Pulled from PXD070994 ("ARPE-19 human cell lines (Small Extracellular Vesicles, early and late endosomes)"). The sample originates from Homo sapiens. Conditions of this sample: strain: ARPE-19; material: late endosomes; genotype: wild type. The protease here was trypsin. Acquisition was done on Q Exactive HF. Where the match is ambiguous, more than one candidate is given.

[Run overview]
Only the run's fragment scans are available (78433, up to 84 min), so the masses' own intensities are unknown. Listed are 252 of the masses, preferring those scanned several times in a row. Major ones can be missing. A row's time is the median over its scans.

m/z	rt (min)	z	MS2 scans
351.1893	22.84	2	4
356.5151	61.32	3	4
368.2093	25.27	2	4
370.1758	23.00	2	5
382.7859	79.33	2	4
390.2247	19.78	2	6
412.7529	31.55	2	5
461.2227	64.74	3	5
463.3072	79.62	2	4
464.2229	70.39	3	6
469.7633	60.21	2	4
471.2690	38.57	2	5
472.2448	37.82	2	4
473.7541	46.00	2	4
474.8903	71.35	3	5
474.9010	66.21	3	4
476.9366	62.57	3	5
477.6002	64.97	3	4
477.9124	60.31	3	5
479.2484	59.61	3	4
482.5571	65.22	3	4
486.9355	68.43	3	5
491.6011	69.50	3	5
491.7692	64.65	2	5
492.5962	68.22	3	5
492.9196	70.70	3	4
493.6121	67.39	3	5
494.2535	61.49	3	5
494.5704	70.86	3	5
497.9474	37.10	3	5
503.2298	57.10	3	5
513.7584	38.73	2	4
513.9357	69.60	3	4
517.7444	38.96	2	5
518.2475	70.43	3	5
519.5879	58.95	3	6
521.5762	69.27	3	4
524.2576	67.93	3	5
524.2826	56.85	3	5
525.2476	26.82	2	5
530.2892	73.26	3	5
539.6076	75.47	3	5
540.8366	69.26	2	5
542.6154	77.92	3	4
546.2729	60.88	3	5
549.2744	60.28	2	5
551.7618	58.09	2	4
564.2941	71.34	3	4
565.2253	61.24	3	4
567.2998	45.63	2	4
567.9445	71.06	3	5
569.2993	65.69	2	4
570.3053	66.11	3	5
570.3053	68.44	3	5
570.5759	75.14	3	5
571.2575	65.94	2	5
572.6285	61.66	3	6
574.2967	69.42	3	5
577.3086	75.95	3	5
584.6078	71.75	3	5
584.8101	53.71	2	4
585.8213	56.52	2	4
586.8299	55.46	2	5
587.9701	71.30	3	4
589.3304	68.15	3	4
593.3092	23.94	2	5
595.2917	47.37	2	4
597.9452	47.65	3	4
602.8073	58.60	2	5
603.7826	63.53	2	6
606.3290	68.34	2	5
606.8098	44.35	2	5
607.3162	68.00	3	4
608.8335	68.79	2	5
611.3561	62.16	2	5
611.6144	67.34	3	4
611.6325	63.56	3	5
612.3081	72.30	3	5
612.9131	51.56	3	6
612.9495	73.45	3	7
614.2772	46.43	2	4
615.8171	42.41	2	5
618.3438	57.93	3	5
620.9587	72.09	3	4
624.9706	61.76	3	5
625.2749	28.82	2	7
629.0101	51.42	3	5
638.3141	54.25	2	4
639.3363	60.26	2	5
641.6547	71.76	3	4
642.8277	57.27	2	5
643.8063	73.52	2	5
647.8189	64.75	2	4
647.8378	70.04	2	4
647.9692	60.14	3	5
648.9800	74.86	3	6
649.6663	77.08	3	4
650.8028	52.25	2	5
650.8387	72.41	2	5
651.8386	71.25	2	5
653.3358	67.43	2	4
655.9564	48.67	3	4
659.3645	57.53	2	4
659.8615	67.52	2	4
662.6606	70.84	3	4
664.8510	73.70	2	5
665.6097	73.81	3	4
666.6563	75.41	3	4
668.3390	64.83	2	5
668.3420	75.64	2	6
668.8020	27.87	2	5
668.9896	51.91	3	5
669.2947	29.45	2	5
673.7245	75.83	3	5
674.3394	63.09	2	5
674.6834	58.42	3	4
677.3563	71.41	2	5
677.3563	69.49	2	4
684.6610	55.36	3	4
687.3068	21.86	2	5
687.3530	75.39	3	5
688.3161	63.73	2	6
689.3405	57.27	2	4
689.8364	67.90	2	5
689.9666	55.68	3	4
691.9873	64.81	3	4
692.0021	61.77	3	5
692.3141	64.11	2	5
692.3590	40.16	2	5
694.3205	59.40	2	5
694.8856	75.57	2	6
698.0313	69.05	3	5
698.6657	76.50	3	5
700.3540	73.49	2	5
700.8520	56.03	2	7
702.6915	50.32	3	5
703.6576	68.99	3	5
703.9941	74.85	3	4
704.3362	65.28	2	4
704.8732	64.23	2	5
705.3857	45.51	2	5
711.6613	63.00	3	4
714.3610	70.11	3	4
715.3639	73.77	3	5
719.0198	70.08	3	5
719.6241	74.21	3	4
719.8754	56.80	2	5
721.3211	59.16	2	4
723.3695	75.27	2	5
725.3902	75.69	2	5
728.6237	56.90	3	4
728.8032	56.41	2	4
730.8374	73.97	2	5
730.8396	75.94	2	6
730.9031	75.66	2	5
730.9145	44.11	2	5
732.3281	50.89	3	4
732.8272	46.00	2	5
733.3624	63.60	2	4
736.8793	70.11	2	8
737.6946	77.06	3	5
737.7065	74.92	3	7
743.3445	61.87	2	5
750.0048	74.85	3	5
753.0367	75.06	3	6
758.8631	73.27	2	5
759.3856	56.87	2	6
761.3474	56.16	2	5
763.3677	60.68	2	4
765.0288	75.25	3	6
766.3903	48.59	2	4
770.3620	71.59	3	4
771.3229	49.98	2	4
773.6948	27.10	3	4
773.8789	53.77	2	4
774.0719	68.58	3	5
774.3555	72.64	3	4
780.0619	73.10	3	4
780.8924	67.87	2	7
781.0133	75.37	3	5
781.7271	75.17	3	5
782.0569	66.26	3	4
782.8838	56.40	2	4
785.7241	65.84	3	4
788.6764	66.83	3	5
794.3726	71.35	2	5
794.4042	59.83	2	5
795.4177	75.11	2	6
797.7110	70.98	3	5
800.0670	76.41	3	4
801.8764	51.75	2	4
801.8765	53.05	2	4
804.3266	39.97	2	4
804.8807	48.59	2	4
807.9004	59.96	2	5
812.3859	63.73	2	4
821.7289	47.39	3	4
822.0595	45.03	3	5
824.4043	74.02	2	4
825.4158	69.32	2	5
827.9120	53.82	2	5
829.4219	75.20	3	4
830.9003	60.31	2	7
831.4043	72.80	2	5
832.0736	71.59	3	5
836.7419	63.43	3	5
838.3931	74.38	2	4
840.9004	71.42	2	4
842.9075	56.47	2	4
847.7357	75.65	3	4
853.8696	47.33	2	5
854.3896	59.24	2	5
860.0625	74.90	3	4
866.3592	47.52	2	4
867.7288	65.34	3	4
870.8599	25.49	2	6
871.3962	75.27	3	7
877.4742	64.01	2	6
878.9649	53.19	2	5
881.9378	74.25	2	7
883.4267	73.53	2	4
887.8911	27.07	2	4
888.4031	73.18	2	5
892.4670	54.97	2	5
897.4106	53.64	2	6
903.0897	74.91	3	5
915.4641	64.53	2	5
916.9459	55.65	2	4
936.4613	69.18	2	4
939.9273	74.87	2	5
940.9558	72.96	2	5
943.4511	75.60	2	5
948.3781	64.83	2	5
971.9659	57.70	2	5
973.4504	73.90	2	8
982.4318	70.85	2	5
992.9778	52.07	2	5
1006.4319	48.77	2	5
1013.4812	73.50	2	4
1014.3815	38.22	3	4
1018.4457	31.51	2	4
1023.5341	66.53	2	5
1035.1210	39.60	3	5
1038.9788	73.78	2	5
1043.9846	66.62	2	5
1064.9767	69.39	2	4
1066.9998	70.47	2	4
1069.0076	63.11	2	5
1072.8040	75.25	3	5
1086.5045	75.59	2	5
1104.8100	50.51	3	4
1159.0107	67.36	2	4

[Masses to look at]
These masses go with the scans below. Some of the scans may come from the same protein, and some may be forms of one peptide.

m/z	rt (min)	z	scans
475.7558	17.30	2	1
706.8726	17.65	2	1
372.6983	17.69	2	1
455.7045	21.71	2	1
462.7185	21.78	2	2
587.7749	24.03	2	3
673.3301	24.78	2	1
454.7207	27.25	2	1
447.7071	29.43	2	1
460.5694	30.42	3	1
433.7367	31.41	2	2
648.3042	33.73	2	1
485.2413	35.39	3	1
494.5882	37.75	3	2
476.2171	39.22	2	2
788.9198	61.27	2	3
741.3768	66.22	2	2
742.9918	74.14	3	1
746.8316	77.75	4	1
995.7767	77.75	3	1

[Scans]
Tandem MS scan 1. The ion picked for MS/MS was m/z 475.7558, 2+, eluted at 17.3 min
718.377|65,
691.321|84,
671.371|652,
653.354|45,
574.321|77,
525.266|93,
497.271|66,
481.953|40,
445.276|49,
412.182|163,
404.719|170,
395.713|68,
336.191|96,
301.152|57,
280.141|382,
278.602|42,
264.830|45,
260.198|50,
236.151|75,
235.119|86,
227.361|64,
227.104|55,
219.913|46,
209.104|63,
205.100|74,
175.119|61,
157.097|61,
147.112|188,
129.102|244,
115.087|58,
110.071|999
Leading candidate: AAHPEGQLK
Posterior probability: 99%
Fragment annotation: 147.112 -> y1, 260.198 -> y2, 445.276 -> y4, 574.321 -> y5, 671.371 -> y6, 336.191 -> y6(2+), 404.719 -> y7(2+), 280.141 -> b3, 691.321 -> b7, 129.102 -> y1-H2O, 653.354 -> y6-H2O, 395.713 -> y7-H2O(2+), 115.087 -> a2, 209.104 -> AH internal, 227.104 -> PE internal, 235.119 -> HP internal, 412.182 -> PEGQ internal, 525.266 -> PEGQL internal, 110.071 -> imm H

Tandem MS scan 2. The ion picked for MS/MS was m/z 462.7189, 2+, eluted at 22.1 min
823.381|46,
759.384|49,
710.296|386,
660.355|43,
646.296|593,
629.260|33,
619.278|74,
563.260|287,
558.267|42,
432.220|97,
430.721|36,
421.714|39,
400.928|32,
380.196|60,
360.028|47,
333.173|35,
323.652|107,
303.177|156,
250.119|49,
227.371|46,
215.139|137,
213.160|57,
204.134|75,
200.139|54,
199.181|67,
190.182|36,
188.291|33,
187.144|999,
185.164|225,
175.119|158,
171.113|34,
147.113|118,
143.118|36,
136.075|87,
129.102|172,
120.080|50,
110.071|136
Leading candidate: TLM(+15.99)MEQR
Posterior probability: 98%
Fragment annotation: 175.119 -> y1, 303.177 -> y2, 432.220 -> y3, 563.260 -> y4, 710.296 -> y5, 823.381 -> y6, 215.139 -> b2, 646.296 -> y5-CH4SO, 759.384 -> y6-CH4SO, 187.144 -> a2, 430.721 -> precursor-CH4SO(2+)

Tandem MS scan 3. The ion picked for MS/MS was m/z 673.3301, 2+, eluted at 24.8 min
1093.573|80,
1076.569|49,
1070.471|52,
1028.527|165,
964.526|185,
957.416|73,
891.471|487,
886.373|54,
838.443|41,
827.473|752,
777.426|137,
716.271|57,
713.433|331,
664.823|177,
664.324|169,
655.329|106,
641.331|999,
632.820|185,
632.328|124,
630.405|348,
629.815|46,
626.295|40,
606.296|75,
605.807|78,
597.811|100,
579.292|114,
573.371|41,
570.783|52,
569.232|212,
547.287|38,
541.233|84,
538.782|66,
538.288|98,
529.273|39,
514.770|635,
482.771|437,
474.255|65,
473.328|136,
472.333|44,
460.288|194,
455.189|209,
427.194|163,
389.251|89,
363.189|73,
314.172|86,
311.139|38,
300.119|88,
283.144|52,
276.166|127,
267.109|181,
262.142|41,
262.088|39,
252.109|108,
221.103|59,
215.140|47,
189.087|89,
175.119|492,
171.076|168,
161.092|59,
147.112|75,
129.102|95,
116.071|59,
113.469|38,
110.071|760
Leading candidate: STEHNM(+15.99)GLALTR
Posterior probability: 99%
Fragment annotation: 175.119 -> y1, 276.166 -> y2, 389.251 -> y3, 460.288 -> y4, 573.371 -> y5, 777.426 -> y7, 891.471 -> y8, 1028.527 -> y9, 514.770 -> y9(2+), 579.292 -> y10(2+), 629.815 -> y11(2+), 189.087 -> b2, 455.189 -> b4, 569.232 -> b5, 716.271 -> b6, 886.373 -> b8, 957.416 -> b9, 713.433 -> y7-CH4SO, 827.473 -> y8-CH4SO, 482.771 -> y9-CH4SO(2+), 1093.573 -> y10-CH4SO, 570.783 -> y10-NH3(2+), 171.076 -> b2-H2O, 300.119 -> b3-H2O, 161.092 -> a2, 427.194 -> a4, 541.233 -> a5, 641.331 -> precursor-CH4SO(2+), 664.324 -> precursor-H2O(2+), 664.823 -> precursor-NH3(2+), 215.140 -> LT internal, 252.109 -> HN internal, 262.088 -> NM(+15.99) internal, 267.109 -> EH internal, 110.071 -> imm H

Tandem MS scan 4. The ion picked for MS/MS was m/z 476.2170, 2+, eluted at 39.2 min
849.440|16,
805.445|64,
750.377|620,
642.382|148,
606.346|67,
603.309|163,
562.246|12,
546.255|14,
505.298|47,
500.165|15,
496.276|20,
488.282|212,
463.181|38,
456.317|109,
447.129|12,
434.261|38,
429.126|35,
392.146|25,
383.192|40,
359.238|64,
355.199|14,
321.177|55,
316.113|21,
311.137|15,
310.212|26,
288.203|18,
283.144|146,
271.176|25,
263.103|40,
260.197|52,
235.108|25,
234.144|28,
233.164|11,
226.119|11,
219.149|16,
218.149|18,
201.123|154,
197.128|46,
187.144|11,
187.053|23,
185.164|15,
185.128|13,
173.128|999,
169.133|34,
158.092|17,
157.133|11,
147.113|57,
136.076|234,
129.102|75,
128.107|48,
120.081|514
Leading candidate: C(+39.99)AMTALSSK
Posterior probability: 35%
Fragment annotation: 147.113 -> y1, 234.144 -> y2, 321.177 -> y3, 434.261 -> y4, 505.298 -> y5, 606.346 -> y6, 129.102 -> y1-H2O, 429.126 -> b4-H2O, 500.165 -> b5-H2O, 187.053 -> a2

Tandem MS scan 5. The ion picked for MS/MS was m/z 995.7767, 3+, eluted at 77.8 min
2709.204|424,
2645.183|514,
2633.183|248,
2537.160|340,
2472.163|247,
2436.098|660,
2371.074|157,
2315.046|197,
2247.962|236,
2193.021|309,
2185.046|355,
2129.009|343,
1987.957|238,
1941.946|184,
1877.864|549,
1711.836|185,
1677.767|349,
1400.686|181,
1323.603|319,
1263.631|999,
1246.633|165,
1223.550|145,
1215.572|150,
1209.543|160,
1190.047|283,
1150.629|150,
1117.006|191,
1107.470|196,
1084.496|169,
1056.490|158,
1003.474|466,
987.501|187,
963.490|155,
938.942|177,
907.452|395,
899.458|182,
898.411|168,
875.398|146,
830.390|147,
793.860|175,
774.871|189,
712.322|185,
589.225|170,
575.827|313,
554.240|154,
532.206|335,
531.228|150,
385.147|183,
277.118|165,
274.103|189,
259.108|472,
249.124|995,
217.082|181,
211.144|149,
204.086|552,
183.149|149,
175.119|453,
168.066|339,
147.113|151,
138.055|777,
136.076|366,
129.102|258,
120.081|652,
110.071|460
Leading candidate: EFGDTGEGWETVEM(+15.99)HPAYTEEELRR at M+1
Posterior probability: 90%
Fragment annotation: 175.119 -> y1, 1263.631 -> y10, 1400.686 -> y11, 938.942 -> y15(2+), 1003.474 -> y16(2+), 277.118 -> b2, 830.390 -> y13-NH3(2+), 1711.836 -> y14-CH4SO, 1209.543 -> y20-NH3(2+), 2633.183 -> y22-H2O, 259.108 -> b2-H2O, 532.206 -> b5-H2O, 589.225 -> b6-H2O, 249.124 -> a2, 274.103 -> GDT internal, 110.071 -> imm H, 120.081 -> imm F, 136.076 -> imm Y

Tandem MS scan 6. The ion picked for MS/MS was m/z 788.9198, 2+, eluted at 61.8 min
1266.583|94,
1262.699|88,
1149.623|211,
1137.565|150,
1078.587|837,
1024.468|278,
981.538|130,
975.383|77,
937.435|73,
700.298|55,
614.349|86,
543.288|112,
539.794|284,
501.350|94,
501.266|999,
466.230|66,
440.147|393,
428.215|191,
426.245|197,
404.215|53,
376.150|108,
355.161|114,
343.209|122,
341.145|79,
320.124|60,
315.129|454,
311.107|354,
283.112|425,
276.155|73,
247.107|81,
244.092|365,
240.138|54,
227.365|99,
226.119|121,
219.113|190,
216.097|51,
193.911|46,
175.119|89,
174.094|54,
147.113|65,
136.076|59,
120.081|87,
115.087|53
Leading candidate: NEALAPPLLDAEPAR
Posterior probability: 99%
Fragment annotation: 175.119 -> y1, 343.209 -> y3, 543.288 -> y5, 981.538 -> y9, 1078.587 -> y10, 539.794 -> y10(2+), 1149.623 -> y11, 1262.699 -> y12, 244.092 -> b2, 315.129 -> b3, 428.215 -> b4, 216.097 -> a2
Probable second peptide in the scan: M(+15.99)YELSC(+57.02)YLPQEK (2+), giving 147.113 -> y1, 276.155 -> y2, 311.107 -> b2, 404.215 -> y3, 440.147 -> b3, 501.266 -> y4, 614.349 -> y5, 1137.565 -> y9

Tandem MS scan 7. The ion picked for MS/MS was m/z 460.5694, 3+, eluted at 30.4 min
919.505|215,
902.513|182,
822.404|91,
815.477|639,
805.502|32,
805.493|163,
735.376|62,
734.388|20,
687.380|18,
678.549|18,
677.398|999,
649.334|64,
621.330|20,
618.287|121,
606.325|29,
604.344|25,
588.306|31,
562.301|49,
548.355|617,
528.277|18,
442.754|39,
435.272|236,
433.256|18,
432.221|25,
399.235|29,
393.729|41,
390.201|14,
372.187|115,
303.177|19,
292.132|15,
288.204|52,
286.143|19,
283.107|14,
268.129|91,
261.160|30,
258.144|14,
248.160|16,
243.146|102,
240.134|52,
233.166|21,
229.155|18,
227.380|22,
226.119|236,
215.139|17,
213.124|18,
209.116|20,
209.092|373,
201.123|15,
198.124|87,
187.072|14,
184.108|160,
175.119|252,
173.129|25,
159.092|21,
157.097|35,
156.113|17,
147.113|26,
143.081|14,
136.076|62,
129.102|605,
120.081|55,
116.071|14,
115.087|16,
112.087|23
Leading candidate: RYLESLGEEQR
Posterior probability: 90%
Fragment annotation: 175.119 -> y1, 303.177 -> y2, 432.221 -> y3, 618.287 -> y5, 433.256 -> b3, 562.301 -> b4, 649.334 -> b5, 112.087 -> imm R-NH3, 136.076 -> imm Y

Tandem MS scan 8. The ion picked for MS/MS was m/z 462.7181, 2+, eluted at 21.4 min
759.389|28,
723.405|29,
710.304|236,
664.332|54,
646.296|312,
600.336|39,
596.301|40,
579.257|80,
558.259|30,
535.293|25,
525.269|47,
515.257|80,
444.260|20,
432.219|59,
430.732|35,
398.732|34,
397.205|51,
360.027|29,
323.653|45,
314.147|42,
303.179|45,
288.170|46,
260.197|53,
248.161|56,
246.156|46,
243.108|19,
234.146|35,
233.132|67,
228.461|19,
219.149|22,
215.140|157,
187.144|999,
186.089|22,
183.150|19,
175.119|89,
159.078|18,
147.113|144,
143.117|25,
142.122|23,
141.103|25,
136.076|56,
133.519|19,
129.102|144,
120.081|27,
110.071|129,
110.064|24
The same precursor as scan 2. A modification may sit on another residue here, which would move the fragments between the two sites. Recurring here: scan 2's b2, y1, y2, y3 and y5.
Leading candidate: TLMM(+15.99)EQR
Posterior probability: 98%
Fragment annotation: 175.119 -> y1, 303.179 -> y2, 432.219 -> y3, 579.257 -> y4, 710.304 -> y5, 215.140 -> b2, 515.257 -> y4-CH4SO, 646.296 -> y5-CH4SO, 759.389 -> y6-CH4SO, 558.259 -> b5-CH4SO, 187.144 -> a2

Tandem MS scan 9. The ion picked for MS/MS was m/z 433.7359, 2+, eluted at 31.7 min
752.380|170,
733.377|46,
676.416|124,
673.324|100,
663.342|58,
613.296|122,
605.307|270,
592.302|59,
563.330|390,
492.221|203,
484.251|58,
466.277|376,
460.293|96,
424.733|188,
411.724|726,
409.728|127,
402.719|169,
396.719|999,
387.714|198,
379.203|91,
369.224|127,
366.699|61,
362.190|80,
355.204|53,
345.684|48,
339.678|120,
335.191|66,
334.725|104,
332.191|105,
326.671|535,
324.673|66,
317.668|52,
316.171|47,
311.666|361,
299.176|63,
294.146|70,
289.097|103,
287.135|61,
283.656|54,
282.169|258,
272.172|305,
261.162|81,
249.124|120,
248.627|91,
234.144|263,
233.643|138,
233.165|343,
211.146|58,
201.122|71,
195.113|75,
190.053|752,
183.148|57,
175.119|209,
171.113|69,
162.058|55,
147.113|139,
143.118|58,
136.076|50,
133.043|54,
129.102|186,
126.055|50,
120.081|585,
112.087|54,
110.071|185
Leading candidate: IFLC(+57.02)QGK at M+1
Posterior probability: 80%
Fragment annotation: 147.113 -> y1, 332.191 -> y3, 492.221 -> y4, 605.307 -> y5, 752.380 -> y6, 261.162 -> b2, 129.102 -> y1-H2O, 233.165 -> a2, 120.081 -> imm F, 133.043 -> imm C(cam)

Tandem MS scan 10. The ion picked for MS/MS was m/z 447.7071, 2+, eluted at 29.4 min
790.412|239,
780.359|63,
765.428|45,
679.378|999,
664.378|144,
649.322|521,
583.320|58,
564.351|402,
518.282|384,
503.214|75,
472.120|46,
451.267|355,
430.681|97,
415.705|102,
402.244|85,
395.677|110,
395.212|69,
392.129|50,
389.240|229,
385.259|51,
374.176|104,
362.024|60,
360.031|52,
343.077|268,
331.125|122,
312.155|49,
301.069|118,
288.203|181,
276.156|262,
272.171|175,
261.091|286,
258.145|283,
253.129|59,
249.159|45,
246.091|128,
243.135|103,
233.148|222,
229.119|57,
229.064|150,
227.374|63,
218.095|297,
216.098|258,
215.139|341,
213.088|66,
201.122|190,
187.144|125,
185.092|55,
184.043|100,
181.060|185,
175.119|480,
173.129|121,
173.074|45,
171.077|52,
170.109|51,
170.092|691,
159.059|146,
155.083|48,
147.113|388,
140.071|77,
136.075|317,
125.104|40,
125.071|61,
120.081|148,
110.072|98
Leading candidate: NMMEIEK
Posterior probability: 99%
Fragment annotation: 147.113 -> y1, 276.156 -> y2, 389.240 -> y3, 518.282 -> y4, 649.322 -> y5, 780.359 -> y6, 246.091 -> b2, 258.145 -> y2-H2O, 229.064 -> b2-NH3, 218.095 -> a2, 374.176 -> MEI internal, 392.129 -> MME internal, 503.214 -> MEIE internal

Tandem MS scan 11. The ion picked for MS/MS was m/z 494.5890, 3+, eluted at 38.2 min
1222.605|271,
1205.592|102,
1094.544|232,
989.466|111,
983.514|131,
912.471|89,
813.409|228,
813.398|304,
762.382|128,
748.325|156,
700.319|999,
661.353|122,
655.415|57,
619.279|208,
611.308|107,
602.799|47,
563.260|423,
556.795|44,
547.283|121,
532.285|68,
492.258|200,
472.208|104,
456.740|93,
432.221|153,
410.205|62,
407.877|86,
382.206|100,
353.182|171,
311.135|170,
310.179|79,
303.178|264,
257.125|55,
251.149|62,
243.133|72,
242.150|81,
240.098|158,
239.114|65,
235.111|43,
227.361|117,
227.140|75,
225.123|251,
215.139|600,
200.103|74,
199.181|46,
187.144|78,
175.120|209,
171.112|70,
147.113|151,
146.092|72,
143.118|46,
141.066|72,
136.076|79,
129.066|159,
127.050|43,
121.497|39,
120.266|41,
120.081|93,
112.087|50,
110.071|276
Leading candidate: ELQQAVLHMEQR
Posterior probability: 99%
Fragment annotation: 175.120 -> y1, 303.178 -> y2, 432.221 -> y3, 563.260 -> y4, 700.319 -> y5, 813.398 -> y6, 912.471 -> y7, 456.740 -> y7(2+), 983.514 -> y8, 492.258 -> y8(2+), 243.133 -> b2, 1094.544 -> y9-NH3, 547.283 -> y9-H2O(2+), 1222.605 -> y10-NH3, 611.308 -> y10-H2O(2+), 225.123 -> b2-H2O, 353.182 -> b3-H2O, 215.139 -> a2, 143.118 -> AV-CO internal, 171.112 -> AV internal, 200.103 -> QA internal, 242.150 -> LQ internal, 251.149 -> LH internal, 257.125 -> QQ internal, 110.071 -> imm H, 112.087 -> imm R-NH3

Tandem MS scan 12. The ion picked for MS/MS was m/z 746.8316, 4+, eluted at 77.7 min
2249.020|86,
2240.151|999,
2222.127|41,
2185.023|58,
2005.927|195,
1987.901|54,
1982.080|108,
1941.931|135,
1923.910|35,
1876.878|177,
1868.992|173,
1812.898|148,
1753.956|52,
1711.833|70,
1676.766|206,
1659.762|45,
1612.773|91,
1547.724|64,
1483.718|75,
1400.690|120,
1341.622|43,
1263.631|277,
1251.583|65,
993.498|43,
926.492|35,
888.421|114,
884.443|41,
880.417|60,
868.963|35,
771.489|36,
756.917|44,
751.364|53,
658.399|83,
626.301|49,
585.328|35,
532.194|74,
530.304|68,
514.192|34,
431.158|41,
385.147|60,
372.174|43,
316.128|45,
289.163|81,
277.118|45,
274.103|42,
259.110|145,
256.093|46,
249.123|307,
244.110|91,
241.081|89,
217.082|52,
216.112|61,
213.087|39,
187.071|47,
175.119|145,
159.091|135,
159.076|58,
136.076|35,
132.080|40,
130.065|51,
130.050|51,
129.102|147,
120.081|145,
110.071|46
Leading candidate: EFGDTGEGWETVEM(+15.99)HPAYTEEELRR
Posterior probability: 90%
Fragment annotation: 175.119 -> y1, 1263.631 -> y10, 1400.690 -> y11, 1547.724 -> y12, 1676.766 -> y13, 888.421 -> y14(2+), 1876.878 -> y15, 626.301 -> y15(3+), 2005.927 -> y16, 2249.020 -> y18, 277.118 -> b2, 1483.718 -> y12-CH4SO, 1612.773 -> y13-CH4SO, 1711.833 -> y14-CH4SO, 1941.931 -> y16-CH4SO, 1987.901 -> y16-H2O, 2185.023 -> y18-CH4SO, 259.110 -> b2-H2O, 316.128 -> b3-H2O, 431.158 -> b4-H2O, 249.123 -> a2, 159.076 -> TG internal, 187.071 -> GE internal, 216.112 -> GW-CO internal, 217.082 -> DT internal, 244.110 -> GW internal, 256.093 -> GDT-H2O internal, 274.103 -> GDT internal, 372.174 -> EEL internal, 110.071 -> imm H, 120.081 -> imm F, 136.076 -> imm Y, 159.091 -> imm W

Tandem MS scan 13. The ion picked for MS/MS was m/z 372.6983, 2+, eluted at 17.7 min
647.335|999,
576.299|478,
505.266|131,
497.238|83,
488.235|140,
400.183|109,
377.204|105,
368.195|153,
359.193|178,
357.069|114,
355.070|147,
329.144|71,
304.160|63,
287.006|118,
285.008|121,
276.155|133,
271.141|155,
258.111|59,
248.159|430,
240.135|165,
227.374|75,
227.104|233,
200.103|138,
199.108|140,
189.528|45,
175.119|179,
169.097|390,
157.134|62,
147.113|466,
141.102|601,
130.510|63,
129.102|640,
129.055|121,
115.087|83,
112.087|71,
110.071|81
Leading candidate: PAAQETK
Posterior probability: 99%
Fragment annotation: 147.113 -> y1, 248.159 -> y2, 377.204 -> y3, 505.266 -> y4, 576.299 -> y5, 647.335 -> y6, 169.097 -> b2, 240.135 -> b3, 368.195 -> b4, 497.238 -> b5, 129.102 -> y1-H2O, 359.193 -> y3-H2O, 488.235 -> y4-NH3, 141.102 -> a2, 200.103 -> AQ internal, 271.141 -> AAQ internal, 329.144 -> AQE internal, 400.183 -> AAQE internal

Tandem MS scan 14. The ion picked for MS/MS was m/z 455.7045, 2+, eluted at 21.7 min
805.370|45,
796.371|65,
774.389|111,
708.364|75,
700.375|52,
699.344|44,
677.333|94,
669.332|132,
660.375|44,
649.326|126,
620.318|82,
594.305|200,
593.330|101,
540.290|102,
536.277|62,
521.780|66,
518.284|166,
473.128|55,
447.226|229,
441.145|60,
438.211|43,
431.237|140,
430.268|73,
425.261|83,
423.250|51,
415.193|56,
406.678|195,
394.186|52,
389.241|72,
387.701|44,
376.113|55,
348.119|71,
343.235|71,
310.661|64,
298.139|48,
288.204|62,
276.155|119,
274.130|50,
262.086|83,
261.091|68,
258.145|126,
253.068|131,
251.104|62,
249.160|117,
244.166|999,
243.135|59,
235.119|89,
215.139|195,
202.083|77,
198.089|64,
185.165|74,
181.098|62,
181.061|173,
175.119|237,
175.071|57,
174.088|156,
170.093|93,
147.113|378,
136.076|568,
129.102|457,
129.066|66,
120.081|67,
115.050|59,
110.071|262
Against scan 10, the neutral mass is about 15.99 Da heavier. Shared peaks include that scan's y1, y2, y3, y4 and y5. Moved by the same mass: that scan's b2 to 262.086, y6 to 796.371.
Leading candidate: NM(+15.99)MEIEK
Posterior probability: 90%
Fragment annotation: 147.113 -> y1, 276.155 -> y2, 389.241 -> y3, 518.284 -> y4, 649.326 -> y5, 796.371 -> y6, 262.086 -> b2, 129.102 -> y1-H2O, 258.145 -> y2-H2O, 198.089 -> b2-CH4SO

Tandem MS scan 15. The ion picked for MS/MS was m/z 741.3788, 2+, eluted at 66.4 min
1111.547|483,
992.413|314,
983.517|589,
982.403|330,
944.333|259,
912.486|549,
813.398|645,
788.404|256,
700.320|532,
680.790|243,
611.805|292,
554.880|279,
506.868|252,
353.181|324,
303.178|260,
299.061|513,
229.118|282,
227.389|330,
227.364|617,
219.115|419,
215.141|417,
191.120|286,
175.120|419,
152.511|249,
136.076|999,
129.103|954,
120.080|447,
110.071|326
Same neutral mass as scan 11, in a different charge state, but 28 min later. The peaks in common include scan 11's y1, y2, y5, y6, y7 and y8.
Leading candidate: ELQQAVLHMEQR
Posterior probability: 99%
Fragment annotation: 175.120 -> y1, 303.178 -> y2, 700.320 -> y5, 813.398 -> y6, 912.486 -> y7, 983.517 -> y8, 1111.547 -> y9, 611.805 -> y10-NH3(2+), 353.181 -> b3-H2O, 215.141 -> a2, 110.071 -> imm H

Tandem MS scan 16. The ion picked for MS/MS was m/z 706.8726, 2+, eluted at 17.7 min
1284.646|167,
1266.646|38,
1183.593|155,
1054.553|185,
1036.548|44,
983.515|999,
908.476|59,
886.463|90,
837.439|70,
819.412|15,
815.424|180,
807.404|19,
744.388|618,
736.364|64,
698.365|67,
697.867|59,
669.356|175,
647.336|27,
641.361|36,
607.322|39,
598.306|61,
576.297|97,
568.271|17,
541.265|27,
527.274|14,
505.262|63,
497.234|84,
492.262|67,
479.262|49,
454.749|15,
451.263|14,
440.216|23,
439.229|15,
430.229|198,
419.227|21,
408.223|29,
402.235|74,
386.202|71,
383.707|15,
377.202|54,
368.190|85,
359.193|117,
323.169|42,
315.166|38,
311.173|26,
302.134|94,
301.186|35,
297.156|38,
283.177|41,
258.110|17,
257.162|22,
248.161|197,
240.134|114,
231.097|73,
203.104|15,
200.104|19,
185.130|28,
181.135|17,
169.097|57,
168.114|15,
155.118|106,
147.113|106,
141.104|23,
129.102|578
Against scan 13, this peptide measures about 668.35 Da heavier. The peaks in common include that scan's y1, y2, y3, y4, y5 and y6. Moved by the same mass: that scan's b2 to 837.439 (b9 here), b3 to 908.476 (b10 here), b4 to 1036.548 (b11 here).
Leading candidate: KTEAPAAPAAQETK
Posterior probability: 99%
Fragment annotation: 147.113 -> y1, 248.161 -> y2, 377.202 -> y3, 505.262 -> y4, 576.297 -> y5, 647.336 -> y6, 744.388 -> y7, 815.424 -> y8, 886.463 -> y9, 983.515 -> y10, 492.262 -> y10(2+), 1054.553 -> y11, 1183.593 -> y12, 1284.646 -> y13, 359.193 -> b3, 430.229 -> b4, 669.356 -> b7, 383.707 -> b8(2+), 837.439 -> b9, 419.227 -> b9(2+), 908.476 -> b10, 454.749 -> b10(2+), 1036.548 -> b11, 1266.646 -> b13, 129.102 -> y1-H2O, 402.235 -> a4, 641.361 -> a7, 697.867 -> precursor-H2O(2+), 698.365 -> precursor-NH3(2+), 141.104 -> AP-CO internal, 169.097 -> AP internal, 200.104 -> AQ internal, 203.104 -> TE-CO internal, 231.097 -> TE internal, 240.134 -> APA internal, 258.110 -> QE internal, 302.134 -> TEA internal, 311.173 -> APAA internal, 368.190 -> PAAQ internal, 408.223 -> PAAPA internal, 479.262 -> PAAPAA internal, 497.234 -> PAAQE internal

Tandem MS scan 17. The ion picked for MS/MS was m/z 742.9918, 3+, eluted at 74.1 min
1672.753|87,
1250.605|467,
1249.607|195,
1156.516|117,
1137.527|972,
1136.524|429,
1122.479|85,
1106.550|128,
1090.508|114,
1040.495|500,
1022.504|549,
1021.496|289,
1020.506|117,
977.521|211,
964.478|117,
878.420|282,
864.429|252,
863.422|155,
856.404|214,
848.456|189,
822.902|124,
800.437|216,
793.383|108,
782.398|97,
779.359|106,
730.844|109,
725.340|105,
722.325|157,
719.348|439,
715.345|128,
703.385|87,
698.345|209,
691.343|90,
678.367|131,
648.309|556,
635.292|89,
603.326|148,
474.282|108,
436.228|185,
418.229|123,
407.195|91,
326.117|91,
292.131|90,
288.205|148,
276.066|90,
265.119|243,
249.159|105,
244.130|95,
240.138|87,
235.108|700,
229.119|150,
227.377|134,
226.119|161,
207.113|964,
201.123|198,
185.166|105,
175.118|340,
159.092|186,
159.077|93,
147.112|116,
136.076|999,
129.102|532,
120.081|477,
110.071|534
Leading candidate: DKYM(+15.99)TETWDPSHAPDNFR at M+1
Posterior probability: 98%
Fragment annotation: 175.118 -> y1, 436.228 -> y3, 648.309 -> y5, 719.348 -> y6, 856.404 -> y7, 1040.495 -> y9, 1672.753 -> y14, 244.130 -> b2, 407.195 -> b3, 1137.527 -> y10-H2O, 226.119 -> b2-H2O, 1122.479 -> b9-CH4SO, 110.071 -> imm H, 120.081 -> imm F, 136.076 -> imm Y, 159.092 -> imm W

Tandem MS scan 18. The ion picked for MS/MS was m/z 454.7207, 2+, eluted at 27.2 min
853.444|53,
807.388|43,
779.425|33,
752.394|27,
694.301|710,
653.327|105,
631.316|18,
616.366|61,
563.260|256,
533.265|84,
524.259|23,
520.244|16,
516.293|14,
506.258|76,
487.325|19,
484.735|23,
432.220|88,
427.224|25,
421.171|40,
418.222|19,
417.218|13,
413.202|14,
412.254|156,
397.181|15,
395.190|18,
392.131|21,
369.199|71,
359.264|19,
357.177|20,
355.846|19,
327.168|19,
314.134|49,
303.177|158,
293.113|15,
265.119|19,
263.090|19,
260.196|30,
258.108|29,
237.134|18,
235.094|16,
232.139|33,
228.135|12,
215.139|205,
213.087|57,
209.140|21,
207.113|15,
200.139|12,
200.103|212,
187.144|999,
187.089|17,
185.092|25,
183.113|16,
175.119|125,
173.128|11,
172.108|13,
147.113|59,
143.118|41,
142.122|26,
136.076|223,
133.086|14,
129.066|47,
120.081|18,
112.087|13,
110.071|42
Relative to scan 8, this peptide measures about 15.99 Da lighter. Shared peaks include scan 8's b2, y1, y2 and y3. Moved by the same mass: that scan's y4 to 563.260, y5 to 694.301.
Leading candidate: TLMMEQR
Posterior probability: 99%
Fragment annotation: 175.119 -> y1, 303.177 -> y2, 432.220 -> y3, 563.260 -> y4, 694.301 -> y5, 807.388 -> y6, 215.139 -> b2, 395.190 -> y6-H2O(2+), 187.144 -> a2, 235.094 -> MM-CO internal, 258.108 -> EQ internal, 263.090 -> MM internal, 392.131 -> MME internal, 112.087 -> imm R-NH3
Probable second peptide in the scan: AQVPDTVFHHGR (3+), giving 200.103 -> b2, 232.139 -> y2, 369.199 -> y3, 506.258 -> y4, 653.327 -> y5, 752.394 -> y6, 853.444 -> y7

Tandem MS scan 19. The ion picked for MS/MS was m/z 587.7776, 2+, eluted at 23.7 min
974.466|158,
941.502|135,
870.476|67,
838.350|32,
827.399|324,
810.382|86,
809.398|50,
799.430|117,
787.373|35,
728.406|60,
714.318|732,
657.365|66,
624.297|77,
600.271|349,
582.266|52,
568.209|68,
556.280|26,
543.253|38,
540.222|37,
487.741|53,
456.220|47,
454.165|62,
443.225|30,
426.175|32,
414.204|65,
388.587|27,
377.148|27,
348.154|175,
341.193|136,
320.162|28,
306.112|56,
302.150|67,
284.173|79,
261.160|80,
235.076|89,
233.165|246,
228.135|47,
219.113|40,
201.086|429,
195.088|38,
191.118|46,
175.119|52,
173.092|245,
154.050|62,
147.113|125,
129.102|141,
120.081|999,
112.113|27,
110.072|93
Leading candidate: EAFLNGSDGHK
Posterior probability: 99%
Fragment annotation: 147.113 -> y1, 284.173 -> y2, 341.193 -> y3, 456.220 -> y4, 543.253 -> y5, 600.271 -> y6, 714.318 -> y7, 827.399 -> y8, 414.204 -> y8(2+), 974.466 -> y9, 487.741 -> y9(2+), 201.086 -> b2, 348.154 -> b3, 129.102 -> y1-H2O, 582.266 -> y6-H2O, 809.398 -> y8-H2O, 810.382 -> y8-NH3, 443.225 -> b4-H2O, 173.092 -> a2, 320.162 -> a3, 191.118 -> AF-CO internal, 195.088 -> GH internal, 219.113 -> AF internal, 228.135 -> LN internal, 233.165 -> FL-CO internal, 261.160 -> FL internal, 110.072 -> imm H, 120.081 -> imm F

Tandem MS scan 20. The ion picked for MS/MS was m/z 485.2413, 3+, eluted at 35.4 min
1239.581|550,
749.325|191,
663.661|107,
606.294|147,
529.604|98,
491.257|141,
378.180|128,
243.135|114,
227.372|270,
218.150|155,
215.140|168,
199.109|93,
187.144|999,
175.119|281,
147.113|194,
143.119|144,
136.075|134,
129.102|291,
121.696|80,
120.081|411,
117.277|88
Leading candidate: TLSRDQFDIC(+57.02)AK
Posterior probability: 99%
Fragment annotation: 147.113 -> y1, 218.150 -> y2, 378.180 -> y3, 606.294 -> y5, 1239.581 -> y10, 215.140 -> b2, 129.102 -> y1-H2O, 187.144 -> a2, 120.081 -> imm F

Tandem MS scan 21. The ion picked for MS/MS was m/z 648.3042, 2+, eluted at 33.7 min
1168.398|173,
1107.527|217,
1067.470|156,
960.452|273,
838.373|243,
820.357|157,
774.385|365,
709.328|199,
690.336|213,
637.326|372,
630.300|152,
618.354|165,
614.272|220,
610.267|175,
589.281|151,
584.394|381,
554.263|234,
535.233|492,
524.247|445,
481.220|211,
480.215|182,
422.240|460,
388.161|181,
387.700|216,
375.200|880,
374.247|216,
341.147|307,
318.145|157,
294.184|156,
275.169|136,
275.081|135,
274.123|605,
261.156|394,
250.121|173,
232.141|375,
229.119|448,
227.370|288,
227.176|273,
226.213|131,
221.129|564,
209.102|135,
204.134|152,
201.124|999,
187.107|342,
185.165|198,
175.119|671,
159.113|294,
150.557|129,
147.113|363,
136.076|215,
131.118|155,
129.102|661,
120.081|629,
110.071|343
Leading candidate: STFDAHIYEGR
Posterior probability: 95%
Fragment annotation: 175.119 -> y1, 232.141 -> y2, 524.247 -> y4, 637.326 -> y5, 774.385 -> y6, 387.700 -> y6(2+), 960.452 -> y8, 1107.527 -> y9, 554.263 -> y9(2+), 318.145 -> b3-H2O, 110.071 -> imm H, 120.081 -> imm F, 136.076 -> imm Y

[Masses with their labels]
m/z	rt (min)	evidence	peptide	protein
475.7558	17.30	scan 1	AAHPEGQLK	NUCB1
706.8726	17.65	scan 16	KTEAPAAPAAQETK	BASP1
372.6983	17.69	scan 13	PAAQETK	BASP1
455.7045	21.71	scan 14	NM(+15.99)MEIEK	SLC12A4
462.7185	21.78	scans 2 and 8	TLMM(+15.99)EQR	SLC12A4 (or a close relative)
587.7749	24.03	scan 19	EAFLNGSDGHK	CADM4
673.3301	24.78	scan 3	STEHNM(+15.99)GLALTR	MGAT2
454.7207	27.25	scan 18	TLMMEQR	SLC12A4 (or a close relative)
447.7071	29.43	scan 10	NMMEIEK	SLC12A4
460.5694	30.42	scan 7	RYLESLGEEQR	NUCB1
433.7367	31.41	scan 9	IFLC(+57.02)QGK at M+1 (uncertain)	-
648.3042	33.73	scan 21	STFDAHIYEGR	PRKCD
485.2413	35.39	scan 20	TLSRDQFDIC(+57.02)AK	SLC12A4
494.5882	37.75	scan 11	ELQQAVLHMEQR	NUCB1
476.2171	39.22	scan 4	C(+39.99)AMTALSSK (only a guess)	CCT7, if the peptide is right
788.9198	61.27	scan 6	NEALAPPLLDAEPAR	MGAT2
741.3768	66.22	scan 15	ELQQAVLHMEQR	NUCB1
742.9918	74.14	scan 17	DKYM(+15.99)TETWDPSHAPDNFR at M+1	SLC12A4
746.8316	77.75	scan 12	EFGDTGEGWETVEM(+15.99)HPAYTEEELRR	NUCB1
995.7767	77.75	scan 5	EFGDTGEGWETVEM(+15.99)HPAYTEEELRR at M+1	NUCB1

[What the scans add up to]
- Scans 1, 5, 7, 11, 12 and 15: 4 peptides of Nucleobindin-1 (NUCB1, Q02818). These scans cover residues 189-199, 325-349, 388-399 and 413-421 of its 461 residues.
- Scans 2, 8, 10, 14, 17, 18 and 20: 4 peptides of Solute carrier family 12 member 4 (SLC12A4, Q9UP95). These scans cover residues 314-325, 751-757, 926-932 and 987-1004 of its 1085 residues. 1 of the peptides could also come from a close relative.
- Scans 3 and 6: 2 peptides of Alpha-1,6-mannosyl-glycoprotein 2-beta-N-acetylglucosaminyltransferase (MGAT2, Q10469). These scans cover residues 34-48 and 314-325 of its 447 residues.
- Scans 13 and 16: 2 peptides of Brain acid soluble protein 1 (BASP1, P80723). These scans cover residues 150-163 of its 227 residues.